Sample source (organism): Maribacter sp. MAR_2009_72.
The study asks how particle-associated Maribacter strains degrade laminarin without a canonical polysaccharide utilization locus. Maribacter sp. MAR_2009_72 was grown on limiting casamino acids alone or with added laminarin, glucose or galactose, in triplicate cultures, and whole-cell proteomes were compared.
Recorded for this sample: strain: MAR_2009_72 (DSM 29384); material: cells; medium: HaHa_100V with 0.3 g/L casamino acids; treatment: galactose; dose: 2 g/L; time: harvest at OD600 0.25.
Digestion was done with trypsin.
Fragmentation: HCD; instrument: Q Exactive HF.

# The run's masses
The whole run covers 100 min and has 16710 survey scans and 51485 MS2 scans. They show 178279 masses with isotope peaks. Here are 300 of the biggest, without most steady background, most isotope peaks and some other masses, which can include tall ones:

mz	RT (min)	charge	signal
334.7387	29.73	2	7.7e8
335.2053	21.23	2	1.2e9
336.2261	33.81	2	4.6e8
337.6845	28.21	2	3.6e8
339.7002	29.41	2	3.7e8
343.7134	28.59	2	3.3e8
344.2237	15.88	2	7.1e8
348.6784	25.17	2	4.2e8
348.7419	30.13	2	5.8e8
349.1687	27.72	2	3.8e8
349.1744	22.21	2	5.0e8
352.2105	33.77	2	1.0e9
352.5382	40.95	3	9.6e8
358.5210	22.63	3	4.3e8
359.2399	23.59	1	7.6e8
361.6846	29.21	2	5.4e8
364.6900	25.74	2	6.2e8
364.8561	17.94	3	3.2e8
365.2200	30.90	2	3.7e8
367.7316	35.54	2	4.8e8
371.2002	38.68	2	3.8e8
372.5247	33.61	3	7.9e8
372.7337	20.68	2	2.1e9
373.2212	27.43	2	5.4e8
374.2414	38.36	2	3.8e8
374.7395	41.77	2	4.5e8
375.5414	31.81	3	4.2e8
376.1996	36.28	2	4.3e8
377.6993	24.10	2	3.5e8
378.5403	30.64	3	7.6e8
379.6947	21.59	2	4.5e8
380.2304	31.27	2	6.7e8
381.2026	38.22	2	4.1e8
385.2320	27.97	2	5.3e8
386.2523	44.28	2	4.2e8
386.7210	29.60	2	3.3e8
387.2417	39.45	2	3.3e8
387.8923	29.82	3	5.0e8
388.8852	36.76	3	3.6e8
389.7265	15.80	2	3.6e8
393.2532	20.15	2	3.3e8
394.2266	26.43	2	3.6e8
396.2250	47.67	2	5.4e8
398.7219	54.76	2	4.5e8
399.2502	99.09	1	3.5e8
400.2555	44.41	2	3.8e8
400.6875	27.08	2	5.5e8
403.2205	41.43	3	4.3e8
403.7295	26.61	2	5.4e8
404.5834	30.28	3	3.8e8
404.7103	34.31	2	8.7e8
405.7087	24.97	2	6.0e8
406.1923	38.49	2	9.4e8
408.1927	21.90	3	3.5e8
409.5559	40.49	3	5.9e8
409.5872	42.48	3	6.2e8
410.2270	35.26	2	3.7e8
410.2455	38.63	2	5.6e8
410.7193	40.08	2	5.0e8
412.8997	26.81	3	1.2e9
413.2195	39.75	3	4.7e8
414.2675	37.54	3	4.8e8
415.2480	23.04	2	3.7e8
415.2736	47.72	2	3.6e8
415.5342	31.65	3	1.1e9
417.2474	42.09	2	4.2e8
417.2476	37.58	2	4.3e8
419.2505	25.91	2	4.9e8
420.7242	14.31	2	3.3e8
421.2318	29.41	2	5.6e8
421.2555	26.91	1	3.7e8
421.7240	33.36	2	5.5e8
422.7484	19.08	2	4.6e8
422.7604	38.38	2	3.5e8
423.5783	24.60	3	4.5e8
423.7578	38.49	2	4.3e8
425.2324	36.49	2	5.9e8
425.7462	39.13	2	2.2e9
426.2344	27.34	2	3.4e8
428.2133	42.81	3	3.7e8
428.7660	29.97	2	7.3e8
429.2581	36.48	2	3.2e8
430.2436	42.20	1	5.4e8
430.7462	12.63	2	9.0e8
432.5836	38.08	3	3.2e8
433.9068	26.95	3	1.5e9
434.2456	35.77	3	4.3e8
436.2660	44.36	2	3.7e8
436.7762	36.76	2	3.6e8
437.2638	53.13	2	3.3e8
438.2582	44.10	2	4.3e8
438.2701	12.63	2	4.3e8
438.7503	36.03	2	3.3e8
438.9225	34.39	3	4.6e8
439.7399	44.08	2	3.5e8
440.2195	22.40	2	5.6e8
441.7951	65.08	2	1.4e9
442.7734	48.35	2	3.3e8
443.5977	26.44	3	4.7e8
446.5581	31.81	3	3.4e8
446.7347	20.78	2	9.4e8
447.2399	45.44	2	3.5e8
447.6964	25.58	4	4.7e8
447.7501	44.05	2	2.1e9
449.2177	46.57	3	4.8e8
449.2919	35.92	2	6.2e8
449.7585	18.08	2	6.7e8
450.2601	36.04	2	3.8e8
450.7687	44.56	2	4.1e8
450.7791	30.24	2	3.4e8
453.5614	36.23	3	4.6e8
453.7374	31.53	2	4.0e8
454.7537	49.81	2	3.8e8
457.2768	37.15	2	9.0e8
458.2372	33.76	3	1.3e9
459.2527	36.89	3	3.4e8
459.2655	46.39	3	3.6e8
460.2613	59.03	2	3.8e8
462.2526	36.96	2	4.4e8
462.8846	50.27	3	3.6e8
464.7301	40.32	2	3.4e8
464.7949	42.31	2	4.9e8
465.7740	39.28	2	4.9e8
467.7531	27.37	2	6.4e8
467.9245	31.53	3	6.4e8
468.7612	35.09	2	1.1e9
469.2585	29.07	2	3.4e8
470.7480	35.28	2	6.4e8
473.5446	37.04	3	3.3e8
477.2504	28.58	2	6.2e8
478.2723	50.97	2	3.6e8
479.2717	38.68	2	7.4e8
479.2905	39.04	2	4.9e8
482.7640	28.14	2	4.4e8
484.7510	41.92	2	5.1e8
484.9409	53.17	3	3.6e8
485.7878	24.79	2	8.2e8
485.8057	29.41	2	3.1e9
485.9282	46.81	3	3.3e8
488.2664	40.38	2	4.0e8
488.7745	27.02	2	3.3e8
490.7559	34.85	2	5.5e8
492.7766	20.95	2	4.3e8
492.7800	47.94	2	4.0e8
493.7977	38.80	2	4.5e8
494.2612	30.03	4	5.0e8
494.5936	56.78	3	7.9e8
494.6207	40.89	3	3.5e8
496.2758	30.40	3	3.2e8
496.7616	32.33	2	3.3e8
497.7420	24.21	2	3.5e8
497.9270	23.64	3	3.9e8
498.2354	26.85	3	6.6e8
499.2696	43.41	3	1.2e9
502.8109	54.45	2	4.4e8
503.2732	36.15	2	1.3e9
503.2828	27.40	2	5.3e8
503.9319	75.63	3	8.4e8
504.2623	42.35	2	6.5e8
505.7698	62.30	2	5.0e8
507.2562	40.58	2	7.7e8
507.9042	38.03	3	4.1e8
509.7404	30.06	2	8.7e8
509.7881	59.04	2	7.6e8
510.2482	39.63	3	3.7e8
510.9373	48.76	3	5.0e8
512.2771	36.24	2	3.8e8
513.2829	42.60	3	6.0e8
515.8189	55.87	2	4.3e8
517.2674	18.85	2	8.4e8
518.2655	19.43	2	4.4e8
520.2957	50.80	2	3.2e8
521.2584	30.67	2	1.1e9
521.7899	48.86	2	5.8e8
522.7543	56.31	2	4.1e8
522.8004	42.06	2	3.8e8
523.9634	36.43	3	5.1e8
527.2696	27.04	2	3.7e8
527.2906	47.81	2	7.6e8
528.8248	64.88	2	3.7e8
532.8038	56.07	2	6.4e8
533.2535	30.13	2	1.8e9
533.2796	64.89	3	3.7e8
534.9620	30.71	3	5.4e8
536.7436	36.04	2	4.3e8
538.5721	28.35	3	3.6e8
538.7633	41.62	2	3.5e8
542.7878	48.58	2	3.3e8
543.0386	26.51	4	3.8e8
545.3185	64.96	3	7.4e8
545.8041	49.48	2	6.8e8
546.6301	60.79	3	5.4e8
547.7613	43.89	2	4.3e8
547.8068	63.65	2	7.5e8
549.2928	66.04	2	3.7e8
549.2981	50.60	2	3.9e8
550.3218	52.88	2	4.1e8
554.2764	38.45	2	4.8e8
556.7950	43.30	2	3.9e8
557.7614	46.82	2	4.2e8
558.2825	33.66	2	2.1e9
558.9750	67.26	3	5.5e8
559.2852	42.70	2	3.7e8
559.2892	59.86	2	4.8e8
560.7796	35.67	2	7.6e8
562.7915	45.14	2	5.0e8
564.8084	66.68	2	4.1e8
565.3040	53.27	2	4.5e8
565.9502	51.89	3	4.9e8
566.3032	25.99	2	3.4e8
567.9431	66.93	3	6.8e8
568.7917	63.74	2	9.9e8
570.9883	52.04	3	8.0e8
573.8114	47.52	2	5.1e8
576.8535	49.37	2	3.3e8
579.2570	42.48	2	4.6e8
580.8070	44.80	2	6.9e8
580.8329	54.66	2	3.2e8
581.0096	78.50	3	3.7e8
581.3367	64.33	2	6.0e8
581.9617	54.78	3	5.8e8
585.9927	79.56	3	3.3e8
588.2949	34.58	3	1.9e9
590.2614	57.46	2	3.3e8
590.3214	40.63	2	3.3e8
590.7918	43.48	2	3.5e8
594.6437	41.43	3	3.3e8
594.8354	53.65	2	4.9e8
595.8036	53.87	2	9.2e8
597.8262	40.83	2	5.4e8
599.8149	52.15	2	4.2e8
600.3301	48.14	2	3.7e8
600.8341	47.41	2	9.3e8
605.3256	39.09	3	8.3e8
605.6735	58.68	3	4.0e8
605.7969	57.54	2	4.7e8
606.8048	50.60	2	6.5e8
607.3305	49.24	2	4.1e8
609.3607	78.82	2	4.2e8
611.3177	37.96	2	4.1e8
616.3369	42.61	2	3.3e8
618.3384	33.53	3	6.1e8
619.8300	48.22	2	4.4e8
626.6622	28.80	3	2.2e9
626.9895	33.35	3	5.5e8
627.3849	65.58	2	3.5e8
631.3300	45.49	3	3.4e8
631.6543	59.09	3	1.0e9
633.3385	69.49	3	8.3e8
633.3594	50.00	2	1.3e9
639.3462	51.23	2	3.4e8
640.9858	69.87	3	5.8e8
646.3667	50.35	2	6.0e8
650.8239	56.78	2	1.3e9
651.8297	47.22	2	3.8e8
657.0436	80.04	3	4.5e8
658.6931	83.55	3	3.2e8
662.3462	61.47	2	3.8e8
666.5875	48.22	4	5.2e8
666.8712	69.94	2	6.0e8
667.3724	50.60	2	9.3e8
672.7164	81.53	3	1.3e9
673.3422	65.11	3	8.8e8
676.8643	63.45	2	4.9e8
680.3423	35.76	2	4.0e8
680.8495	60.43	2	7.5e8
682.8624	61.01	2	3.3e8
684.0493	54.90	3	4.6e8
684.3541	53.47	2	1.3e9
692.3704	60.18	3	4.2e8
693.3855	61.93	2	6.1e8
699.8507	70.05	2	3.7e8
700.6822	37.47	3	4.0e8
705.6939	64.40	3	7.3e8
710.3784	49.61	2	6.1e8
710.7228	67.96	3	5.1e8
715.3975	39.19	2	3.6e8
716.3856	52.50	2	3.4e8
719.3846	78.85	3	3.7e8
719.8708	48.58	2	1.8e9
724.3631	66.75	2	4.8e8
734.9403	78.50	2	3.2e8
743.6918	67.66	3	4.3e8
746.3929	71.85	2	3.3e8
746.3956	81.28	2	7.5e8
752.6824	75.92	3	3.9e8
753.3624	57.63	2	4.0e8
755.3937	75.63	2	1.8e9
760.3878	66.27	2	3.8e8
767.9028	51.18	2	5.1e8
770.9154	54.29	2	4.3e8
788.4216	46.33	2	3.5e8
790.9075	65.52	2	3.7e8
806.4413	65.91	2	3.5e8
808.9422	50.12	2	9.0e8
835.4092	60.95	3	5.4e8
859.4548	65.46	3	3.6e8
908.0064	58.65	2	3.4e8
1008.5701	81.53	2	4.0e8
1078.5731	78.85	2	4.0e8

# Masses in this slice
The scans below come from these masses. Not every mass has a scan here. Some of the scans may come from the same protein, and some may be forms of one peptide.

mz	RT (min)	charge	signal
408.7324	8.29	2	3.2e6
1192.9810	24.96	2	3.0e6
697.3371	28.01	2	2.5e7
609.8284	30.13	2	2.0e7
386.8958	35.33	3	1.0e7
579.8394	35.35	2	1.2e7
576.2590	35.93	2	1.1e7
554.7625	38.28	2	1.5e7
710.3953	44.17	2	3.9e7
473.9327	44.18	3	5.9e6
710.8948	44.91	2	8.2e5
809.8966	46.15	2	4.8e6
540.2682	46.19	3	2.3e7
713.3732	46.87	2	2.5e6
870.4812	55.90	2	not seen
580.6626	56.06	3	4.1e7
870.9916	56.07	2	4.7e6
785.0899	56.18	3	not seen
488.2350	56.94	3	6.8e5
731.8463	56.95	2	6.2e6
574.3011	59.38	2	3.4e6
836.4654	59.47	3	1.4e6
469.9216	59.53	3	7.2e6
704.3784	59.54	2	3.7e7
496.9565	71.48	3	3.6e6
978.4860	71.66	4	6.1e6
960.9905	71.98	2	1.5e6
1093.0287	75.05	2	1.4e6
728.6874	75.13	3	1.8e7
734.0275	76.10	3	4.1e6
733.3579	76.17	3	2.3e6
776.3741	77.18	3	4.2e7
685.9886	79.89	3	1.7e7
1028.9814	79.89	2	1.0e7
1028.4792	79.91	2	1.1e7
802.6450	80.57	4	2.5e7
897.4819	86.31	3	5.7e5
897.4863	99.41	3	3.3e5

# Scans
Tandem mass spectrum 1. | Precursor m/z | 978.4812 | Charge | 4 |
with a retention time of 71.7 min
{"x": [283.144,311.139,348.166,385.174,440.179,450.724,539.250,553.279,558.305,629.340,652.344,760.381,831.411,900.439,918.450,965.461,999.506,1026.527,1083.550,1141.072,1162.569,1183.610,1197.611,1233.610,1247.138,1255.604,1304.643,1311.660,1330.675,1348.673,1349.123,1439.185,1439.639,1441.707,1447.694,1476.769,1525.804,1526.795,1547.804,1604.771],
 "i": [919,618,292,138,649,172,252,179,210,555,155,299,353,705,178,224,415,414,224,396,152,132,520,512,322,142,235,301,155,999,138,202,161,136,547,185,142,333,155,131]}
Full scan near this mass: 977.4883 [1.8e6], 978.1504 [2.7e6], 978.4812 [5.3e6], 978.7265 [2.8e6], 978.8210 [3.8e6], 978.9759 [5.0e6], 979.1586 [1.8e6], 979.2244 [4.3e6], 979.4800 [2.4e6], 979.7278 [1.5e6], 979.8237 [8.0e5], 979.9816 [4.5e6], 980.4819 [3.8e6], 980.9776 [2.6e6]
Assigned peaks:
  1233.610 y11
  1304.643 y12
  1441.707 y13
  1604.771 y14
  1162.569 y20^2
  1255.604 y21^2
  1447.694 y25^2
  965.461 y25^3
  348.166 b3
  558.305 b5
  629.340 b6
  760.381 b7
  831.411 b8
  918.450 b9
  900.439 b9-H2O
  450.724 b9-H2O^2
  999.506 b10-H2O
  1197.611 b12-H2O
  385.174 int(PTGE)
Peptide matches: {"(pyro)-QHVPLAMASVPTGEWNTYDIIYHAPEFNDEGGKIK": 0.90}

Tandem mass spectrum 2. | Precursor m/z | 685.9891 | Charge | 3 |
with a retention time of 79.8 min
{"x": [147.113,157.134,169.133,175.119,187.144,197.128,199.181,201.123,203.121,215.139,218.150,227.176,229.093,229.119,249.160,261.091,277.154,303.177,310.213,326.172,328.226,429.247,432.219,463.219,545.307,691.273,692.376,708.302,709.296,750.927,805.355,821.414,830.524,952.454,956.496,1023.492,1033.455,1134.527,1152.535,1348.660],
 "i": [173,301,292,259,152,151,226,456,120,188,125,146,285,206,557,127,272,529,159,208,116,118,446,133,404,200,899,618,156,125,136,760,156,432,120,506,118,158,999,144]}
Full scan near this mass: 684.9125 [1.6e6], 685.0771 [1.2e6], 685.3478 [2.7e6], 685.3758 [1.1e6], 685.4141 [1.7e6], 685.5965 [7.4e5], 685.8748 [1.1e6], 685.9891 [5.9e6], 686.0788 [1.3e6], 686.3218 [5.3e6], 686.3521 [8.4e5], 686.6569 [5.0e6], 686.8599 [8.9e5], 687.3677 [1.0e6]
Assigned peaks:
  175.119 y1
  303.177 y2
  432.219 y3
  545.307 y4
  692.376 y5
  821.414 y6
  952.454 y7
  1023.492 y8
  1152.535 y9
  1348.660 y11
  277.154 b2
  463.219 b4
  708.302 b6
  805.355 b7
  1134.527 y9-H2O
  691.273 b6-NH3
  249.160 a2
  169.133 int(PV-CO)
  197.128 int(PV)
  201.123 int(VE-CO)
  229.119 int(VE)
  261.091 int(ME)
  326.172 int(PVE)
Peptide matches: {"YLADMNPVEAMEFIEQR": 0.99}
Protein: Transcription termination factor Rho (rho, A0A1H4P2J7, Maribacter dokdonensis)

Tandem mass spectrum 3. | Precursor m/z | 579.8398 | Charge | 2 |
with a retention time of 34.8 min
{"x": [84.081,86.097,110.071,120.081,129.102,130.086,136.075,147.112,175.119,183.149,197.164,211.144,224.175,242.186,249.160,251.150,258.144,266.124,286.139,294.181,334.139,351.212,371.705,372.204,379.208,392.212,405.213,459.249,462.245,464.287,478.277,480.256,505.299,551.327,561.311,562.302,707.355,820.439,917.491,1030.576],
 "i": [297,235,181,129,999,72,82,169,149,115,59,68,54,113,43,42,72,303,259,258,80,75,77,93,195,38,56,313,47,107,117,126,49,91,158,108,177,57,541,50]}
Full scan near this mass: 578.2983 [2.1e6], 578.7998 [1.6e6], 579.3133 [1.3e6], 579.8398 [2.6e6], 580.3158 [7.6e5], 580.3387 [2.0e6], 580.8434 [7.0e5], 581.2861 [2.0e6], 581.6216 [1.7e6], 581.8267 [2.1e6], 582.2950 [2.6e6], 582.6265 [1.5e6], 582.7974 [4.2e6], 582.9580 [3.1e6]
Assigned peaks:
  147.112 y1
  392.212 y4
  505.299 y5
  707.355 y7
  820.439 y8
  917.491 y9
  459.249 y9^2
  1030.576 y10
  242.186 b2
  129.102 y1-H2O
  130.086 y1-NH3
  224.175 b2-H2O
  84.081 imm. K-NH3
  86.097 imm. L/I
Peptide matches: {"KLPLSDIASSK": 0.99}

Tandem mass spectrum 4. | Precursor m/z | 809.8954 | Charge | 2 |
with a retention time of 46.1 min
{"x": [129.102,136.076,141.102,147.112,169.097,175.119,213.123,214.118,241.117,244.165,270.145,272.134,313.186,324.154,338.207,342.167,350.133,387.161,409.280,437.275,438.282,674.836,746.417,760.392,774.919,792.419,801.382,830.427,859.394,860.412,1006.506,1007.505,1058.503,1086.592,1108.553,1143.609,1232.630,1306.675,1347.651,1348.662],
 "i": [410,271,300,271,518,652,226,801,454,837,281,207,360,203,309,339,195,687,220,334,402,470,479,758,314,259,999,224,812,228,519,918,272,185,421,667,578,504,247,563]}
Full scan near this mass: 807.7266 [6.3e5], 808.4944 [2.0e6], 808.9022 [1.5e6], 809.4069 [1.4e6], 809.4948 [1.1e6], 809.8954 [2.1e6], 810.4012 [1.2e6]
Assigned peaks:
  175.119 y1
  760.392 y6
  1232.630 y10
  1347.651 y11
  272.134 b2
  387.161 b3
  859.394 b7
  801.382 p-NH3^2
Peptide matches: {"RDDMLLDENTLQR": 0.90}
Protein: Transcription termination factor Rho (rho, A0A1H4P2J7, Maribacter dokdonensis)

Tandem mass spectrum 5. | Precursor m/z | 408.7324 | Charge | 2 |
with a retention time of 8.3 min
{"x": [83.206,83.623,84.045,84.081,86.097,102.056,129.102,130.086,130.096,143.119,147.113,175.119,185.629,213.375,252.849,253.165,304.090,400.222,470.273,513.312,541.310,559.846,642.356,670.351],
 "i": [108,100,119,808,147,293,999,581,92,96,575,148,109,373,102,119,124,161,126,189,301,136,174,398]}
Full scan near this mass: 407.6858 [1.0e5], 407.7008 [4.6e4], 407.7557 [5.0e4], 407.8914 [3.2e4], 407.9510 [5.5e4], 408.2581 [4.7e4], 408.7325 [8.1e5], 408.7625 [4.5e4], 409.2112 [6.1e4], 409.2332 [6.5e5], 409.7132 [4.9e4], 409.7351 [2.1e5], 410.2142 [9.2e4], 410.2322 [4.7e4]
Assigned peaks: no ion series assigned
Peptide matches: unidentified

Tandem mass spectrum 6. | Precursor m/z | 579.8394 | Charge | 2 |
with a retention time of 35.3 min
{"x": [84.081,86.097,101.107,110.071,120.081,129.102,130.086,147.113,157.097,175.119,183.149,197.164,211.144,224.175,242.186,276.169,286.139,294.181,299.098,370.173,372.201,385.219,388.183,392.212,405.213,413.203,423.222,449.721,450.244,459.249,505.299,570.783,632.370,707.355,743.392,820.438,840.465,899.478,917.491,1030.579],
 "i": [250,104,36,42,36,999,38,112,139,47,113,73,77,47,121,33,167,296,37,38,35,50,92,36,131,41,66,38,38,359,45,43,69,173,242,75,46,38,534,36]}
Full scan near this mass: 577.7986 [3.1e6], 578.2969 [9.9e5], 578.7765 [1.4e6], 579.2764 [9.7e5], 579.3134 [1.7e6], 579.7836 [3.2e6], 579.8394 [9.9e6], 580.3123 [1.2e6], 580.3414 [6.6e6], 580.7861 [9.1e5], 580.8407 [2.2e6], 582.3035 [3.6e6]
The same precursor as scan 3. The peaks in common include that scan's y1, y4, y5, y7, y8, y9, y9^2 and y10.
Assigned peaks:
  147.113 y1
  392.212 y4
  505.299 y5
  707.355 y7
  820.438 y8
  917.491 y9
  459.249 y9^2
  1030.579 y10
  242.186 b2
  129.102 y1-H2O
  130.086 y1-NH3
  899.478 y9-H2O
  450.244 y9-H2O^2
  224.175 b2-H2O
  101.107 a1
  413.203 int(PLSD)
  84.081 imm. K-NH3
  86.097 imm. L/I
Peptide matches: {"KLPLSDIASSK": 0.99}

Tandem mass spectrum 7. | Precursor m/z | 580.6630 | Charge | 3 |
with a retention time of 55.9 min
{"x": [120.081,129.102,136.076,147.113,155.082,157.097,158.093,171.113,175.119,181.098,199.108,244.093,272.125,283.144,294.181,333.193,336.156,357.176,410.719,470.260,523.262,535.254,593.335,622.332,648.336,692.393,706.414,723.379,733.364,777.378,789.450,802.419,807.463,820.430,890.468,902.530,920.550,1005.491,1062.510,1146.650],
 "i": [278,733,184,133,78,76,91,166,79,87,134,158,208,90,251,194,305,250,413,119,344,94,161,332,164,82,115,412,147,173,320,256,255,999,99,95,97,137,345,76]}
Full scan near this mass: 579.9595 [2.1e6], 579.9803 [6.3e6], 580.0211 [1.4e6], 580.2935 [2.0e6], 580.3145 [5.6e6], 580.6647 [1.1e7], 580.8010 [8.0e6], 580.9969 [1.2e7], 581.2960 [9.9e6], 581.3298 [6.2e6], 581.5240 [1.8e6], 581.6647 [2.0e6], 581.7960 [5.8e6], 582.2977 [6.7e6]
Assigned peaks:
  175.119 y1
  523.262 y4
  622.332 y5
  723.379 y6
  820.430 y7
  410.719 y7^2
  593.335 b5
  706.414 b6
  807.463 b7
  920.550 b8
  158.093 y1-NH3
  802.419 y7-H2O
  789.450 b7-H2O
  902.530 b8-H2O
  171.113 int(PT-CO)
  181.098 int(PT-H2O)
  199.108 int(PT)
  120.081 imm. F
  136.076 imm. Y
Peptide matches: {"KLYTSITIPTVFNSR": 0.99}

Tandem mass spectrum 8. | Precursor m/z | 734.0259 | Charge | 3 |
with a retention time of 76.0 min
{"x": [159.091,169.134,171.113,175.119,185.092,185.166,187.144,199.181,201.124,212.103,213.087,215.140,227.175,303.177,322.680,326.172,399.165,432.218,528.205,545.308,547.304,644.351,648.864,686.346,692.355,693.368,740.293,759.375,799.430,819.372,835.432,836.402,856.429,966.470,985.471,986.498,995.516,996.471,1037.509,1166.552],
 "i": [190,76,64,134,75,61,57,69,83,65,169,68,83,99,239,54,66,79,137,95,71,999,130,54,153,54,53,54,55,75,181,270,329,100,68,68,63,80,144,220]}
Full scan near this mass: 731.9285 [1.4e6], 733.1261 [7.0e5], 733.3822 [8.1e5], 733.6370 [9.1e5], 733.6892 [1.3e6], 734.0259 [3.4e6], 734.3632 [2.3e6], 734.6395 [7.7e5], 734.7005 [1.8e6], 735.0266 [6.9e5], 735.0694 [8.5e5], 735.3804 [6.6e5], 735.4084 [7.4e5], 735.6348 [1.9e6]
Compared with scan 2, the neutral mass is about 144.11 Da heavier. The peaks in common include scan 2's y1, y2, y3 and y4.
Assigned peaks:
  175.119 y1
  303.177 y2
  432.218 y3
  545.308 y4
  836.402 b7
  819.372 b7-NH3
Peptide matches: {"KYLADMNPVEAM(ox)EFIEQR": 0.90}
Protein: Transcription termination factor Rho (rho, A0A1H4P2J7, Maribacter dokdonensis)

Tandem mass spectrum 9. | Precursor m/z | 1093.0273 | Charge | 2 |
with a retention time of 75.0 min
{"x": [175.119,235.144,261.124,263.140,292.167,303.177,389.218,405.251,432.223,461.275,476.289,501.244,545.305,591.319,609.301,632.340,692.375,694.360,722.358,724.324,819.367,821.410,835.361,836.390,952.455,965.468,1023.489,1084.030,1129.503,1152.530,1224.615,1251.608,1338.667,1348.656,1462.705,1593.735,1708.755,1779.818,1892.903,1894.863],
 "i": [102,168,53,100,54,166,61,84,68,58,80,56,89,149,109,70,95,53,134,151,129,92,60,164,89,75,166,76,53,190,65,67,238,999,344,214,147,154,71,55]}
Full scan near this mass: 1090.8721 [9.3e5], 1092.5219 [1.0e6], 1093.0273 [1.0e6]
Assigned peaks:
  175.119 y1
  303.177 y2
  432.223 y3
  545.305 y4
  692.375 y5
  821.410 y6
  952.455 y7
  1023.489 y8
  1152.530 y9
  1251.608 y10
  1348.656 y11
  1462.705 y12
  1593.735 y13
  1708.755 y14
  1779.818 y15
  1892.903 y16
  292.167 b2
  405.251 b3
  476.289 b4
  591.319 b5
  722.358 b6
  836.390 b7
  819.367 b7-NH3
  694.360 a6
  1084.030 p-NH3^2
Peptide matches: {"KYLADMNPVEAMEFIEQR as its M+1 isotope": 0.99}
Protein: Transcription termination factor Rho (rho, A0A1H4P2J7, Maribacter dokdonensis)

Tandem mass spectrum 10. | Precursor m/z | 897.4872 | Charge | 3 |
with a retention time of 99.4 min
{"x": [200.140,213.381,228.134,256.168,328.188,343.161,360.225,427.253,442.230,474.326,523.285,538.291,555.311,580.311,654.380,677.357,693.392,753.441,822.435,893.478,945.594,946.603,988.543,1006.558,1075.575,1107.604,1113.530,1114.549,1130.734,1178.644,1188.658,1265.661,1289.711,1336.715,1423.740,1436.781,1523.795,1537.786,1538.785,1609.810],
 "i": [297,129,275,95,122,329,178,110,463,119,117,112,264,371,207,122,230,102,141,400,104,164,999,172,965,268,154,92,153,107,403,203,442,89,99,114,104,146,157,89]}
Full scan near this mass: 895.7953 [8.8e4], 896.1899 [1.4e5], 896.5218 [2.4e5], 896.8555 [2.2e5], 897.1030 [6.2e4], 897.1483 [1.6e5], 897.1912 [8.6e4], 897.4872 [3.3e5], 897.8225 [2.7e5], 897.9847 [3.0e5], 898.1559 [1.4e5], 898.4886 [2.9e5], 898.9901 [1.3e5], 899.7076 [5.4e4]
Assigned peaks:
  360.225 y3
  523.285 y4
  580.311 y5
  693.392 y6
  822.435 y7
  893.478 y8
  1006.558 y9
  1107.604 y10
  1178.644 y11
  1265.661 y12
  1336.715 y13
  1423.740 y14
  1537.786 y16
  228.134 b2
  343.161 b3
  442.230 b4
  555.311 b5
  654.380 b6
  753.441 b7
  988.543 y9-H2O
  538.291 b5-NH3
  200.140 a2
  256.168 int(VVG)
  328.188 int(IDV)
  427.253 int(DVIV)
  1538.785 y16 iso1
Peptide matches: {"NIDVIVVGTGLAGGSASATLAELGYNVK as its M+1 isotope": 0.99}

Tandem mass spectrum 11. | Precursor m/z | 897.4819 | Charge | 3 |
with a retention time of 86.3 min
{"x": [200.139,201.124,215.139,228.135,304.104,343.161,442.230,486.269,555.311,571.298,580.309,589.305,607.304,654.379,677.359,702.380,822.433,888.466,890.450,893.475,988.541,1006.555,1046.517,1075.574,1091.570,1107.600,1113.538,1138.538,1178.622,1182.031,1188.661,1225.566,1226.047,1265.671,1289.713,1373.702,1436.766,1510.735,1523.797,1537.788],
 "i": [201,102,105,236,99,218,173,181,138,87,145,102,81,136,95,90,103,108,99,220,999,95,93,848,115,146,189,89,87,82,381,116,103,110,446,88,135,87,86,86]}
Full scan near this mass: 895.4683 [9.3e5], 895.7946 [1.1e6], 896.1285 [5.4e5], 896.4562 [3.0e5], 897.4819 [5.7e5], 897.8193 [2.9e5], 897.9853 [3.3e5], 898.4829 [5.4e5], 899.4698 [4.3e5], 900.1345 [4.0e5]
Assigned peaks:
  580.309 y5
  822.433 y7
  893.475 y8
  1006.555 y9
  1107.600 y10
  1178.622 y11
  1265.671 y12
  1537.788 y16
  228.135 b2
  343.161 b3
  442.230 b4
  555.311 b5
  654.379 b6
  988.541 y9-H2O
  200.139 a2
  215.139 int(TL)
Peptide matches: {"NIDVIVVGTGLAGGSASATLAELGYNVK as its M+1 isotope": 0.90}

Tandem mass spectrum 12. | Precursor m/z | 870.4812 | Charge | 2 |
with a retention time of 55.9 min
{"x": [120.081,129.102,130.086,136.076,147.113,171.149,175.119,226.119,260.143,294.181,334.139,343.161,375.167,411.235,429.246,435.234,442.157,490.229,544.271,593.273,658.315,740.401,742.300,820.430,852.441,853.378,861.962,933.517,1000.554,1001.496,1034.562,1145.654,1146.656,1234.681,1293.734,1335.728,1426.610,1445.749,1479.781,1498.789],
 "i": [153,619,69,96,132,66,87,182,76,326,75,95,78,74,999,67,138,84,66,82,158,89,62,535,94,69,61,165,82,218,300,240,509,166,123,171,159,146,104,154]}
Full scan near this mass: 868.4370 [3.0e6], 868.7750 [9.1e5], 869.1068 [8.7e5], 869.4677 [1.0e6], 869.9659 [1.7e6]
Assigned peaks:
  175.119 y1
  820.430 y7
  933.517 y8
  1034.562 y9
  1234.681 y11
  1335.728 y12
  1498.789 y13
  120.081 imm. F
  136.076 imm. Y
Peptide matches: {"KLYTSITIPTVFNSR": 0.90}

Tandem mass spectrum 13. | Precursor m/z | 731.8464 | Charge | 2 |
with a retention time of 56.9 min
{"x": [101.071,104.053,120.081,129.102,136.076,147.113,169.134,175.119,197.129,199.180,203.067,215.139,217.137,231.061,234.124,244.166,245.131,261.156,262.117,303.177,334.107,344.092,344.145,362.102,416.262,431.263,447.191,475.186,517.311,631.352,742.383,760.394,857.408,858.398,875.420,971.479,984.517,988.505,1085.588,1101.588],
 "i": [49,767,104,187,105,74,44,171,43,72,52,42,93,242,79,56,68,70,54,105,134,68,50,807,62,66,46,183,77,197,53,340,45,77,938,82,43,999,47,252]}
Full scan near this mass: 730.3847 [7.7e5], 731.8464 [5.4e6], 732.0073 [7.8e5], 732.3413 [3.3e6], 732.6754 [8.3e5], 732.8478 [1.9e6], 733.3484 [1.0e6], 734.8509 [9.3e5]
Against scan 4, this peptide measures about 156.10 Da lighter. The peaks in common include that scan's y1 and y6. Shifted by that mass: that scan's b3 to 231.061 (b2 here).
Assigned peaks:
  175.119 y1
  303.177 y2
  416.262 y3
  517.311 y4
  631.352 y5
  760.394 y6
  875.420 y7
  988.505 y8
  1101.588 y9
  231.061 b2
  362.102 b3
  475.186 b4
  742.383 y6-H2O
  857.408 y7-H2O
  858.398 y7-NH3
  971.479 y8-NH3
  344.092 b3-H2O
  203.067 a2
  334.107 a3
  447.191 a4
  197.129 int(TL-H2O)
  215.139 int(TL)
  217.137 int(ML-CO)
  245.131 int(ML)
  101.071 imm. Q
  104.053 imm. M
Peptide matches: {"DDMLLDENTLQR": 0.99}
Protein: Transcription termination factor Rho (rho, A0A1H4P2J7, Maribacter dokdonensis)

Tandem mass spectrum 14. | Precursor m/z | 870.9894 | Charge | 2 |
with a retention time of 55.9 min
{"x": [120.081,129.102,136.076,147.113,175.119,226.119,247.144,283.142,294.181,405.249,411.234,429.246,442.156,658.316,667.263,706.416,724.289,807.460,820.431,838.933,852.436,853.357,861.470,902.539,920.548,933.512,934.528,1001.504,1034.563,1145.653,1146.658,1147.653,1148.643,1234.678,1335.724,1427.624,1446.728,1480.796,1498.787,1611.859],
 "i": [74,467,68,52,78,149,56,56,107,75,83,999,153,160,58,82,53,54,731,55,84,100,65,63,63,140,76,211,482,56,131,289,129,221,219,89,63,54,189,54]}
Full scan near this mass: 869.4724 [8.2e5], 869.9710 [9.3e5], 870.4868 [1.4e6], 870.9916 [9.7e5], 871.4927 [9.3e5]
Assigned peaks:
  175.119 y1
  820.431 y7
  933.512 y8
  1034.563 y9
  1147.653 y10
  1234.678 y11
  1335.724 y12
  1498.787 y13
  1611.859 y14
  405.249 b3
  706.416 b6
  807.460 b7
  920.548 b8
  902.539 b8-H2O
  247.144 int(VF)
  120.081 imm. F
  136.076 imm. Y
Peptide matches: {"KLYTSITIPTVFNSR as its M+1 isotope": 0.99}

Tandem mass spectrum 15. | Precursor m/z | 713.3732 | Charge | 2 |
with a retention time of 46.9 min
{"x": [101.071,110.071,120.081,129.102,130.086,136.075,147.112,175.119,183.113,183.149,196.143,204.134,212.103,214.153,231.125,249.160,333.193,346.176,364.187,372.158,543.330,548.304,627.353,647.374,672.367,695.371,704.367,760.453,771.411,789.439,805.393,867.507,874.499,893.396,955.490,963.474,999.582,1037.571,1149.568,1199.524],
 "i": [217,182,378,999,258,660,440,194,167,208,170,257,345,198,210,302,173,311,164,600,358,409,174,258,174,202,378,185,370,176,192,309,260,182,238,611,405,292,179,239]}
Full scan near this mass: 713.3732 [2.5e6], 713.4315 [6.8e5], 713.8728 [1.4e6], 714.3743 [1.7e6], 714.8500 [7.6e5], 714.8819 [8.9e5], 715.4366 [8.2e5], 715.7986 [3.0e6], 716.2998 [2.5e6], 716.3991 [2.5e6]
Assigned peaks:
  147.112 y1
  548.304 y5
  647.374 y6
  760.453 y7
  874.499 y8
  1037.571 y9
  129.102 y1-H2O
  130.086 y1-NH3
  372.158 b3-NH3
  101.071 a1
  214.153 a2
  704.367 p-H2O^2
  136.075 imm. Y
Peptide matches: {"QLM(ox)YNLVSNSLK": 0.99}

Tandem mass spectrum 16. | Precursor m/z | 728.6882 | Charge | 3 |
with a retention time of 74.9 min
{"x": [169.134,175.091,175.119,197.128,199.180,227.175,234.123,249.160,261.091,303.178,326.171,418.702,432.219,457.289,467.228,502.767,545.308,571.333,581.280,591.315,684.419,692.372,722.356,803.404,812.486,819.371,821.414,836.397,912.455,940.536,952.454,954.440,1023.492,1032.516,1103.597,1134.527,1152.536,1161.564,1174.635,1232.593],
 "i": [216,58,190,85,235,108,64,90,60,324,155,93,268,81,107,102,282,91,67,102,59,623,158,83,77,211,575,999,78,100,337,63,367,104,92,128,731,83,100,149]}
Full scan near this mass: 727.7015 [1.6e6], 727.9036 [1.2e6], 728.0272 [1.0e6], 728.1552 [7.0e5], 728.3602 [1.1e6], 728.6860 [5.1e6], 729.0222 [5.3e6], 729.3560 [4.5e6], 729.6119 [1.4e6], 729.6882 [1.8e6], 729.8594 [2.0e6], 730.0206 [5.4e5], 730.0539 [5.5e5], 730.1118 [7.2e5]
Relative to scan 8, the neutral mass is about 16.01 Da lighter. Shared peaks include that scan's b7, y1, y2, y3 and y4.
Assigned peaks:
  175.119 y1
  303.178 y2
  432.219 y3
  545.308 y4
  692.372 y5
  821.414 y6
  952.454 y7
  1023.492 y8
  1152.536 y9
  591.315 b5
  722.356 b6
  836.397 b7
  418.702 b7^2
  467.228 b8^2
  1032.516 b9
  1161.564 b10
  581.280 b10^2
  1232.593 b11
  803.404 y6-H2O
  1134.527 y9-H2O
  819.371 b7-NH3
  169.134 int(PV-CO)
  197.128 int(PV)
  261.091 int(ME)
  326.171 int(PVE)
Peptide matches: {"KYLADMNPVEAMEFIEQR": 0.99}
Protein: Transcription termination factor Rho (rho, A0A1H4P2J7, Maribacter dokdonensis)

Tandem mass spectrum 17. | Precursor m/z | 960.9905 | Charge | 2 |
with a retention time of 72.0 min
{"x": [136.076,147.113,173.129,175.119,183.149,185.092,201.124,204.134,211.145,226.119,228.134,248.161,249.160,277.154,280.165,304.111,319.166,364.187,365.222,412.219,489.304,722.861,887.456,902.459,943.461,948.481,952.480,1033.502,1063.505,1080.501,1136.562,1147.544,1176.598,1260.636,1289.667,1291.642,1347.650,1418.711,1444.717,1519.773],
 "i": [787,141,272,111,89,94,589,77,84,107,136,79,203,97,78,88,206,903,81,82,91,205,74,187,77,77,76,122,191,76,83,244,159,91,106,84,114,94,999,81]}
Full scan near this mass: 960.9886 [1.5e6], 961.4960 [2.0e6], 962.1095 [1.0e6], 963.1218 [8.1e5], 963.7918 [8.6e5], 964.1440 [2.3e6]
Assigned peaks:
  147.113 y1
  365.222 y3
  902.459 y8
  1033.502 y9
  1147.544 y10
  1260.636 y11
  1347.650 y12
  201.124 b2
  173.129 a2
  952.480 p-NH3^2
  364.187 int(SYI)
  136.076 imm. Y
Peptide matches: {"SIFLP(ox)SINMSSSYIFAK": 0.98}

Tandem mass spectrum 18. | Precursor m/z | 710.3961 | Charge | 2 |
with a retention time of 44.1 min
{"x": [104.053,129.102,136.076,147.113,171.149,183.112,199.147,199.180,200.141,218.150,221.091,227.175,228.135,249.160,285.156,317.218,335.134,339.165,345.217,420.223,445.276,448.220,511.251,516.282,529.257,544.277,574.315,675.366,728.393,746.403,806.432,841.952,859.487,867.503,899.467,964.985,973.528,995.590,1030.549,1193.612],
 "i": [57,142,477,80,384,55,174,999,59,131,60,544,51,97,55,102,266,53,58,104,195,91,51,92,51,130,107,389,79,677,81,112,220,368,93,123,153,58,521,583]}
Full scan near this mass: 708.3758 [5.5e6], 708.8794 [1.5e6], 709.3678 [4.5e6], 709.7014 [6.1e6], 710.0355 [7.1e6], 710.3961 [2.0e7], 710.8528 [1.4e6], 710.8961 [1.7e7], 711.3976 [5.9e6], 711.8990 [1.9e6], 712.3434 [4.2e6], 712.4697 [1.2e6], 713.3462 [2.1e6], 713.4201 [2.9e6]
Assigned peaks:
  147.113 y1
  218.150 y2
  317.218 y3
  445.276 y5
  574.315 y6
  675.366 y7
  746.403 y8
  859.487 y9
  973.528 y10
  1030.549 y11
  1193.612 y12
  227.175 b2
  129.102 y1-H2O
  200.141 y2-H2O
  544.277 b5-NH3
  728.393 b7-NH3
  199.180 a2
  221.091 int(YG)
  228.135 int(NL)
  285.156 int(GNL)
  335.134 int(YGN)
  448.220 int(LYGN)
  136.076 imm. Y
Peptide matches: {"ILYGNLATEGAVAK": 0.99}

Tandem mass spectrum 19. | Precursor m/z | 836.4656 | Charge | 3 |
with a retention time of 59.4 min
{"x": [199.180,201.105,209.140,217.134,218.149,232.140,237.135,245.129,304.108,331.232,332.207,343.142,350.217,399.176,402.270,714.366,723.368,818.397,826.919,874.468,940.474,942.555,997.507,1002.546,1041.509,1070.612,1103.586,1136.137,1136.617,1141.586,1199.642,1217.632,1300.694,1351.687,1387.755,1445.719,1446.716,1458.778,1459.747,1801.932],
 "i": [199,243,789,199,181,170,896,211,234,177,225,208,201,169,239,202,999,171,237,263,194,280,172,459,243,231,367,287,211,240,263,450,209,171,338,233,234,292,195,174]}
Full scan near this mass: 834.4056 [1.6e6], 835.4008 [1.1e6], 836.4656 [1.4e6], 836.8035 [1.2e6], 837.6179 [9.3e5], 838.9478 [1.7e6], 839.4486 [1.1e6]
Assigned peaks:
  218.149 y2
  331.232 y3
  402.270 y4
  942.555 y9
  1070.612 y10
  1199.642 y11
  1300.694 y12
  1387.755 y13
  1458.778 y14
  1136.137 y21^2
  237.135 b2
  350.217 b3
  940.474 b17^2
  332.207 b3-H2O
  1136.617 b21-H2O^2
  209.140 a2
  217.134 int(PF-CO)
  245.129 int(PF)
Peptide matches: {"HVIVEKPFVASTEQANELIALAK": 0.99}

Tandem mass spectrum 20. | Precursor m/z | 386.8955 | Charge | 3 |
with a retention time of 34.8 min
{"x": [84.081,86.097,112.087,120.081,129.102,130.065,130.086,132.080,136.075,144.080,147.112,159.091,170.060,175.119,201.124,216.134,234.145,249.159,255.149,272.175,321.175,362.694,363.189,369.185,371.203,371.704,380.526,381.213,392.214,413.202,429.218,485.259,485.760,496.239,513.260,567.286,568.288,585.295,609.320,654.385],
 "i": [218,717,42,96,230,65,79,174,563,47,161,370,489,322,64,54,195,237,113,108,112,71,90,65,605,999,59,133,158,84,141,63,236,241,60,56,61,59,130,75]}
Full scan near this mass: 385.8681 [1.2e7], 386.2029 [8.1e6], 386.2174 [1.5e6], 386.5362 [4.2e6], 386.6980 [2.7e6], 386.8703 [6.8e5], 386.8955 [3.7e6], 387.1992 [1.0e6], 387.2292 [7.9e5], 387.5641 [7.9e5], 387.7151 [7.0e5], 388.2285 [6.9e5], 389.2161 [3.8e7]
Assigned peaks:
  147.112 y1
  234.145 y2
  321.175 y3
  392.214 y4
  654.385 b6
  129.102 y1-H2O
  130.086 y1-NH3
  216.134 y2-H2O
  413.202 int(PLSD)
  84.081 imm. K-NH3
  86.097 imm. L/I
Peptide matches: {"KLPLSDIASSK": 0.99}

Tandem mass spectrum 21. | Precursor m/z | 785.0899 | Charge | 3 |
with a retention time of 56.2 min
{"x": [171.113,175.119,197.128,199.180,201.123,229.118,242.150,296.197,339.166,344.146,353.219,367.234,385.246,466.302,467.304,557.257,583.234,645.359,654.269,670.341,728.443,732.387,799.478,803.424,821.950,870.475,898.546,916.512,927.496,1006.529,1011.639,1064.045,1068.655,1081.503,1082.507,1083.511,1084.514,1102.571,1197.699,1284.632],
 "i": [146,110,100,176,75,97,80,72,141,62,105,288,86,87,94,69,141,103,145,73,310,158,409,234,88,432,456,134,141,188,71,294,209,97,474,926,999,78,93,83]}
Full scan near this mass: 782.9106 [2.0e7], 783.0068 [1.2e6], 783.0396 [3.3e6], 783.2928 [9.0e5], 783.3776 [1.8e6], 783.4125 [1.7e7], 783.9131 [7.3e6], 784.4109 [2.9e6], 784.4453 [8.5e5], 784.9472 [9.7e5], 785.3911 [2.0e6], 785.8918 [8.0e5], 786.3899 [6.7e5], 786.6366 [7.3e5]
Assigned peaks:
  175.119 y1
  821.950 y15^2
  870.475 y16^2
  927.496 y17^2
  1006.529 y19^2
  1064.045 y20^2
  199.180 a2
Peptide matches: {"ILDGTNPPYISLGGTPPSEIRR": 0.90}

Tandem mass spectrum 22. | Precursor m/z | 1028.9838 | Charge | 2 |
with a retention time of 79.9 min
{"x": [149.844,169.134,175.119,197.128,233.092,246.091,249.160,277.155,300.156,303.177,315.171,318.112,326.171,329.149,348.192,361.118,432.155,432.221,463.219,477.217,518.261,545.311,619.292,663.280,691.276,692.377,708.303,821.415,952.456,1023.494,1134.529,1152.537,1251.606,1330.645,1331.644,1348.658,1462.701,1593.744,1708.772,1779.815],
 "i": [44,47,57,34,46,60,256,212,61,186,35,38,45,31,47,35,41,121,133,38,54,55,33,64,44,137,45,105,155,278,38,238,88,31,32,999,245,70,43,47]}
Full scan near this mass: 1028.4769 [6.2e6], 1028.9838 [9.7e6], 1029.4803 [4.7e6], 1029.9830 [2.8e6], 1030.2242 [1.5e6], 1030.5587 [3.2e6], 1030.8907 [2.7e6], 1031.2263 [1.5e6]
Assigned peaks:
  175.119 y1
  303.177 y2
  432.221 y3
  545.311 y4
  692.377 y5
  821.415 y6
  952.456 y7
  1023.494 y8
  1152.537 y9
  1251.606 y10
  1348.658 y11
  1462.701 y12
  1593.744 y13
  1708.772 y14
  1779.815 y15
  277.155 b2
  348.192 b3
  463.219 b4
  708.303 b6
  1134.529 y9-H2O
  1330.645 y11-H2O
  691.276 b6-NH3
  249.160 a2
  169.134 int(PV-CO)
  197.128 int(PV)
  246.091 int(MN)
  300.156 int(LAD)
  318.112 int(ADM)
  326.171 int(PVE)
  361.118 int(DMN)
  432.155 int(ADMN)
  518.261 int(FIEQ)
  1331.644 y11-H2O iso1
Peptide matches: {"YLADMNPVEAMEFIEQR as its M+1 isotope": 0.99}
Protein: Transcription termination factor Rho (rho, A0A1H4P2J7, Maribacter dokdonensis)

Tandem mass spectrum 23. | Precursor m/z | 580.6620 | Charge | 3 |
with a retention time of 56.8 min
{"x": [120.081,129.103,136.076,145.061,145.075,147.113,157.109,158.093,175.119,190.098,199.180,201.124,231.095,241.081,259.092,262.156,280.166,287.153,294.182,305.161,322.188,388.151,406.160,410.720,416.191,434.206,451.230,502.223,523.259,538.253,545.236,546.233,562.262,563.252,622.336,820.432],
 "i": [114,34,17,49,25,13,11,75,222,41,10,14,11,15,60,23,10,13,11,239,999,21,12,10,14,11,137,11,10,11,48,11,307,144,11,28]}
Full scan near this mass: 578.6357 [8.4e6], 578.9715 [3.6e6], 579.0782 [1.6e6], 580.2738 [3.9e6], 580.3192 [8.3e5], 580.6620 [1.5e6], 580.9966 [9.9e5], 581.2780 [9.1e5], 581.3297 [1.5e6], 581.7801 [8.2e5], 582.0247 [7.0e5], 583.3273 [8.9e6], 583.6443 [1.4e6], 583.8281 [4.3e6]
Same precursor as scan 7. The peaks in common include scan 7's y1, y4, y5, y7 and y7^2.
Assigned peaks:
  175.119 y1
  262.156 y2
  523.259 y4
  622.336 y5
  820.432 y7
  410.720 y7^2
  157.109 y1-H2O
  158.093 y1-NH3
  120.081 imm. F
  136.076 imm. Y
Peptide matches: {"KLYTSITIPTVFNSR": 0.90}

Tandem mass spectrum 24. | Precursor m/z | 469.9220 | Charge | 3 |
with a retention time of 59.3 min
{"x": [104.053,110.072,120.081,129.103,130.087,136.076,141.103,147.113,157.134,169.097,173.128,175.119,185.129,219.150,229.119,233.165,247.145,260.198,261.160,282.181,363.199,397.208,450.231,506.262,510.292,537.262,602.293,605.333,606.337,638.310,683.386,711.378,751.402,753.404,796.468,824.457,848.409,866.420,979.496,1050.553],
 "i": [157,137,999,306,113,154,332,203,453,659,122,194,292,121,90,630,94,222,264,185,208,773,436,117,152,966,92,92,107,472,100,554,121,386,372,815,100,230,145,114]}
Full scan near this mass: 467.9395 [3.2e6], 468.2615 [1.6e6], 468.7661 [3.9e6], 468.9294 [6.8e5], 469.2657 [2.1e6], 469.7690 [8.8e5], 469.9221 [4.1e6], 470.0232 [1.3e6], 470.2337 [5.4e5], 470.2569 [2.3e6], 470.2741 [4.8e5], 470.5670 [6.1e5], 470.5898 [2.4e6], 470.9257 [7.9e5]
Assigned peaks:
  175.119 y1
  363.199 y3
  450.231 y4
  537.262 y5
  638.310 y6
  751.402 y7
  866.420 y8
  979.496 y9
  1050.553 y10
  261.160 b2
  848.409 y8-H2O
  233.165 a2
  141.103 int(PA-CO)
  157.134 int(AI-CO)
  169.097 int(PA)
  185.129 int(AI)
  229.119 int(ID)
  282.181 int(PAI)
  397.208 int(PAID)
  510.292 int(PAIDL)
  120.081 imm. F
Peptide matches: {"IFPAIDLTSSSTR": 0.99}
Protein: Transcription termination factor Rho (rho, A0A1H4P2J7, Maribacter dokdonensis)

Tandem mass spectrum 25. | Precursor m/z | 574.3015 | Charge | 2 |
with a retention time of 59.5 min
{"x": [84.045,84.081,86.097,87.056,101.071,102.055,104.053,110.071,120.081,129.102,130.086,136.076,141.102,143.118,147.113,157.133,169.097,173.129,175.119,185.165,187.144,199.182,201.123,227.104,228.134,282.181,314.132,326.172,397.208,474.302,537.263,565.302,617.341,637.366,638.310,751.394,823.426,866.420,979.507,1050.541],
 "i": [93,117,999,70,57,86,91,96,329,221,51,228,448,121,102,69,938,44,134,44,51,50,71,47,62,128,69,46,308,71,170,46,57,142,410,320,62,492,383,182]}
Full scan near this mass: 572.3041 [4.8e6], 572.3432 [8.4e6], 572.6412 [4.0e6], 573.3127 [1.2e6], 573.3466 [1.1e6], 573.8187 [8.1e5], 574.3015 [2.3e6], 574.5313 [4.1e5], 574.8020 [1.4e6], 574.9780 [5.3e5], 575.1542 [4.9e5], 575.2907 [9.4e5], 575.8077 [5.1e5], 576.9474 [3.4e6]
Relative to scan 24, this peptide measures about 260.16 Da lighter. Shared peaks include that scan's y1, y5, y6, y7, y8, y9 and y10.
Assigned peaks:
  175.119 y1
  537.263 y5
  638.310 y6
  751.394 y7
  866.420 y8
  979.507 y9
  1050.541 y10
  169.097 b2
  282.181 b3
  397.208 b4
  141.102 a2
  86.097 imm. L/I
Peptide matches: {"PAIDLTSSSTR": 0.99}
Protein: Transcription termination factor Rho (rho, A0A1H4P2J7, Maribacter dokdonensis)

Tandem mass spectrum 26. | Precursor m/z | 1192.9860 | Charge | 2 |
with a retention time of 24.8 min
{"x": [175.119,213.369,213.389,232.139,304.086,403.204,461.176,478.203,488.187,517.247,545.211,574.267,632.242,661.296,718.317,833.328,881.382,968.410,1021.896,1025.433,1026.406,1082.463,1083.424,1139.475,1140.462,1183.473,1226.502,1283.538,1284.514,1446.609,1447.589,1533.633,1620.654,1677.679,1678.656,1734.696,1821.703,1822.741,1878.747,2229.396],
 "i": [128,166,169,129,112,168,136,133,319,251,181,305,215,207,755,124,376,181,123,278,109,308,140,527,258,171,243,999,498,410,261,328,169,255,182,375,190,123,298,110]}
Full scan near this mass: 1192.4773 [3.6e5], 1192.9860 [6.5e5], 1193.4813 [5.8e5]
Assigned peaks: no ion series assigned
Peptide matches: no confident match

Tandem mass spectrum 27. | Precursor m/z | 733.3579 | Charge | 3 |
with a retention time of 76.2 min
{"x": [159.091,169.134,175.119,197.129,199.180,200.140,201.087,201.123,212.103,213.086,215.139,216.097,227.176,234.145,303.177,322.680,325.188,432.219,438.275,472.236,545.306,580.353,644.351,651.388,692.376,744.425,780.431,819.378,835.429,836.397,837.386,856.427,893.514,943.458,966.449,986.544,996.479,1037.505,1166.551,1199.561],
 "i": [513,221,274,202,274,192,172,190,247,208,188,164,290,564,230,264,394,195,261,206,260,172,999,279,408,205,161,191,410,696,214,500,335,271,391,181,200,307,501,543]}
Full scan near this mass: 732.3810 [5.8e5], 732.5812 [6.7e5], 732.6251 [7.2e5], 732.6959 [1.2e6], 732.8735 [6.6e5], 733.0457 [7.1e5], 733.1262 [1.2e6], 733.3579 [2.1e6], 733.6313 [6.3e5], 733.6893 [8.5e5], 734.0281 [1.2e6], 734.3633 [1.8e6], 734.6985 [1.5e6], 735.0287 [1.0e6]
Against scan 16, the neutral mass is about 14.01 Da heavier. Shared peaks include that scan's b7, y1, y2, y3, y4 and y5. Shifted by that mass: scan 16's y6 to 835.429, y8 to 1037.505, y9 to 1166.551.
Assigned peaks:
  175.119 y1
  303.177 y2
  432.219 y3
  545.306 y4
  692.376 y5
  835.429 y6
  1037.505 y8
  1166.551 y9
  836.397 b7
  819.378 b7-NH3
Peptide matches: {"KYLADMNPVEAME(me)FIEQR": 0.90}
Protein: Transcription termination factor Rho (rho, A0A1H4P2J7, Maribacter dokdonensis)

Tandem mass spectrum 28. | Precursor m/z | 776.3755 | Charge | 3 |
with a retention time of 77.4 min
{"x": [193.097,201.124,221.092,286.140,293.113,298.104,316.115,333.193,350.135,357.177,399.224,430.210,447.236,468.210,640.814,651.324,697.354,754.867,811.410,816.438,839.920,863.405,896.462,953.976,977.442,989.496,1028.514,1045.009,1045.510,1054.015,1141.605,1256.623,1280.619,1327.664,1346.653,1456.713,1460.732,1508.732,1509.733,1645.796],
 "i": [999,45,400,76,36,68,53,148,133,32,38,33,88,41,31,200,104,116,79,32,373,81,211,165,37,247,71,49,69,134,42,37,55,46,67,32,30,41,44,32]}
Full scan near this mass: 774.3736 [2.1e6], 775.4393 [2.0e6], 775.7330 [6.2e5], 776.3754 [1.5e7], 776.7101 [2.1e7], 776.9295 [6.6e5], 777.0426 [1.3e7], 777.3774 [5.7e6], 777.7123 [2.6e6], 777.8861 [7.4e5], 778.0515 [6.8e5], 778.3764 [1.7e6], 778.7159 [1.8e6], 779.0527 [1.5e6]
Assigned peaks: no ion series assigned
Peptide matches: no confident match

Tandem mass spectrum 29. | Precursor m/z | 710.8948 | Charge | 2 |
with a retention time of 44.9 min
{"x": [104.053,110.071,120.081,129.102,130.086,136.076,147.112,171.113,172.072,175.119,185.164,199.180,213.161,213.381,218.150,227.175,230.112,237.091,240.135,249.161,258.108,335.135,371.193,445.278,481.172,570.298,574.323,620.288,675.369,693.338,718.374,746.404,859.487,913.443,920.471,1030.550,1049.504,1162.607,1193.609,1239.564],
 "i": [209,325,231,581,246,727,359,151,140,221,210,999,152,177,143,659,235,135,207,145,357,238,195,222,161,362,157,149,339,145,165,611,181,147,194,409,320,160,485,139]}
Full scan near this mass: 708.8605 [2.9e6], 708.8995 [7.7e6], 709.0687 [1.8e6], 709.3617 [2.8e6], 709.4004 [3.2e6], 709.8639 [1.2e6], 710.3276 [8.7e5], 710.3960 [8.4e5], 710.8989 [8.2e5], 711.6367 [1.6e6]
Assigned peaks:
  147.112 y1
  218.150 y2
  445.278 y5
  574.323 y6
  675.369 y7
  746.404 y8
  859.487 y9
  1030.550 y11
  1193.609 y12
  227.175 b2
  129.102 y1-H2O
  130.086 y1-NH3
  199.180 a2
  171.113 int(AV)
  172.072 int(GN)
  258.108 int(EGA)
  335.135 int(YGN)
  136.076 imm. Y
Peptide matches: {"ILYGNLATEGAVAK as its M+1 isotope": 0.99}

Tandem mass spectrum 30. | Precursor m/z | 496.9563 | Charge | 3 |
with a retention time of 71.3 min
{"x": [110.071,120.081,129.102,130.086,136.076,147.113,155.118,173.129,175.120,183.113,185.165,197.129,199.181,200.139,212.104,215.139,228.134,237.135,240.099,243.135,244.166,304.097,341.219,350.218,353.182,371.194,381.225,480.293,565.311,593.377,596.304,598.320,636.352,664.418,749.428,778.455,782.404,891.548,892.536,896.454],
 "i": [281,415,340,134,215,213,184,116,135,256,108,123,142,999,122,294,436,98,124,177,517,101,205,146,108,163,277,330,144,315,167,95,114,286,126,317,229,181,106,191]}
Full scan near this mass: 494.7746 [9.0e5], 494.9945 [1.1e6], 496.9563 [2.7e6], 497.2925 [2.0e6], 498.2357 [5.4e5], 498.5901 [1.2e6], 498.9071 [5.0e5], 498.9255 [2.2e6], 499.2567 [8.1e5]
Assigned peaks:
  147.113 y1
  244.166 y2
  381.225 y3
  480.293 y4
  593.377 y5
  664.418 y6
  778.455 y7
  891.548 y8
  228.134 b2
  341.219 b3
  598.320 b5
  129.102 y1-H2O
  130.086 y1-NH3
  200.139 a2
  215.139 int(LE-CO)
  237.135 int(VH)
  243.135 int(LE)
  350.218 int(IVH)
  353.182 int(LEQ-H2O)
  371.194 int(LEQ)
  110.071 imm. H
Peptide matches: {"NLLEQLNAIVHPK": 0.99}

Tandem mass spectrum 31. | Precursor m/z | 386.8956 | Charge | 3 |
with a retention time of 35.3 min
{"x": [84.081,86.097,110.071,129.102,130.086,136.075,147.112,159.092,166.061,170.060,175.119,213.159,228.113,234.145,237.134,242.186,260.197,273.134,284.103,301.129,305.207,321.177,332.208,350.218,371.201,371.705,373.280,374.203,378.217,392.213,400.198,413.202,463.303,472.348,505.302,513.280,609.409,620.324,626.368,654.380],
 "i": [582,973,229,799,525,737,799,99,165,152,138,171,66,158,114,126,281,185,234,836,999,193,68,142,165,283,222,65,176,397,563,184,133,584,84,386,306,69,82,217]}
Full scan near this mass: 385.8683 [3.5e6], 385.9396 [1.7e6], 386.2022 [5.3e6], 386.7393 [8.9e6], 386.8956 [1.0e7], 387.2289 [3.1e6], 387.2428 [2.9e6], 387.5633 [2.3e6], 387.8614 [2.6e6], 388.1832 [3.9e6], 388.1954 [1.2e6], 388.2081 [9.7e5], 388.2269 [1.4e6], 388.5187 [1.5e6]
The same neutral mass as scan 3, in a different charge state. Shared peaks include scan 3's b2, y1, y4 and y5.
Assigned peaks:
  147.112 y1
  234.145 y2
  321.177 y3
  392.213 y4
  505.302 y5
  620.324 y6
  242.186 b2
  654.380 b6
  129.102 y1-H2O
  130.086 y1-NH3
  374.203 y4-H2O
  413.202 int(PLSD)
  84.081 imm. K-NH3
  86.097 imm. L/I
Peptide matches: {"KLPLSDIASSK": 0.99}

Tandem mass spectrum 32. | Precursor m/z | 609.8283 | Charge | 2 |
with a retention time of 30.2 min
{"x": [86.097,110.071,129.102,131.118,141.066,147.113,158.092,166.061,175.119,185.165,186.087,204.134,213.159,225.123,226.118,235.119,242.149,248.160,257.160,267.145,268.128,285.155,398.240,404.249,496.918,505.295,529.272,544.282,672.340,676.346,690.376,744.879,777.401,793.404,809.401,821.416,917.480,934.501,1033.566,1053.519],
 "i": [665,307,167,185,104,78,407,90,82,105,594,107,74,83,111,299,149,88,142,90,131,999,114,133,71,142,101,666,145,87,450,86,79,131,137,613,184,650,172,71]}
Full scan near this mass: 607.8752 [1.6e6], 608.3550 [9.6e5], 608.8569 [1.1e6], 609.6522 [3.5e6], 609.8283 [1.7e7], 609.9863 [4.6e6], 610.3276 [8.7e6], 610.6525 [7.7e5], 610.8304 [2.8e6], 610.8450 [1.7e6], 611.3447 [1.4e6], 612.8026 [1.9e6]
Assigned peaks:
  147.113 y1
  248.160 y2
  404.249 y4
  505.295 y5
  690.376 y7
  821.416 y8
  934.501 y9
  1033.566 y10
  186.087 b2
  285.155 b3
  398.240 b4
  129.102 y1-H2O
  917.480 y9-NH3
  267.145 b3-H2O
  268.128 b3-NH3
  158.092 a2
  257.160 a3
  185.165 int(VI-CO)
  213.159 int(VI)
  86.097 imm. L/I
Peptide matches: {"NAVIMGQTGVTK": 0.99}

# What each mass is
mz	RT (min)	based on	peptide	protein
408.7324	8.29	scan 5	unlabelled	-
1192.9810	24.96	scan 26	unlabelled	-
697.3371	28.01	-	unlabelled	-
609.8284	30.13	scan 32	NAVIMGQTGVTK	-
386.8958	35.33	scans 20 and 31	KLPLSDIASSK	-
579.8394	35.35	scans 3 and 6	KLPLSDIASSK	-
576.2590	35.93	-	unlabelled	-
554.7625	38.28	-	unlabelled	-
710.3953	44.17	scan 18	ILYGNLATEGAVAK	-
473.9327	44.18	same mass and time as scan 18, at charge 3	ILYGNLATEGAVAK	-
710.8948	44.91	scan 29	ILYGNLATEGAVAK as its M+1 isotope	-
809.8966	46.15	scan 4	RDDMLLDENTLQR	rho
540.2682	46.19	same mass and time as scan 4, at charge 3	RDDMLLDENTLQR	rho
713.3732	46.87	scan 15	QLM(ox)YNLVSNSLK	-
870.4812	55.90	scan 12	KLYTSITIPTVFNSR	-
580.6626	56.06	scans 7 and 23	KLYTSITIPTVFNSR	-
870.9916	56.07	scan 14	KLYTSITIPTVFNSR as its M+1 isotope	-
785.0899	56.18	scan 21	ILDGTNPPYISLGGTPPSEIRR	-
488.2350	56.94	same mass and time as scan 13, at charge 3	DDMLLDENTLQR	rho
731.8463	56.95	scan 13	DDMLLDENTLQR	rho
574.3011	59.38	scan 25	PAIDLTSSSTR	rho
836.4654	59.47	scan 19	HVIVEKPFVASTEQANELIALAK	-
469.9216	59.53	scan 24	IFPAIDLTSSSTR	rho
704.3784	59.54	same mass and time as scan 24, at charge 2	IFPAIDLTSSSTR	rho
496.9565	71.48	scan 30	NLLEQLNAIVHPK	-
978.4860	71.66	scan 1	(pyro)-QHVPLAMASVPTGEWNTYDIIYHAPEFNDEGGKIK	-
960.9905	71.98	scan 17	SIFLP(ox)SINMSSSYIFAK	-
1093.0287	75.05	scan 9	KYLADMNPVEAMEFIEQR as its M+1 isotope	rho
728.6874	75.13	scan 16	KYLADMNPVEAMEFIEQR	rho
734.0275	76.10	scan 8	KYLADMNPVEAM(ox)EFIEQR	rho
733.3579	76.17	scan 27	KYLADMNPVEAME(me)FIEQR	rho
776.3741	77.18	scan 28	unlabelled	-
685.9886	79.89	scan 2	YLADMNPVEAMEFIEQR	rho
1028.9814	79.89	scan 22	YLADMNPVEAMEFIEQR as its M+1 isotope	rho
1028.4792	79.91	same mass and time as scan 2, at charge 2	YLADMNPVEAMEFIEQR	rho
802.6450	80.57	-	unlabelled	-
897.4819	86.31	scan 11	NIDVIVVGTGLAGGSASATLAELGYNVK as its M+1 isotope	-
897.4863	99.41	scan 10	NIDVIVVGTGLAGGSASATLAELGYNVK as its M+1 isotope	-

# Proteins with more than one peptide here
- Scans 2, 4, 8, 9, 13, 16, 22, 24, 25 and 27: 6 peptides of Transcription termination factor Rho (rho, A0A1H4P2J7, Maribacter dokdonensis). These scans cover residues 480-505 and 511-528 of its 544 residues.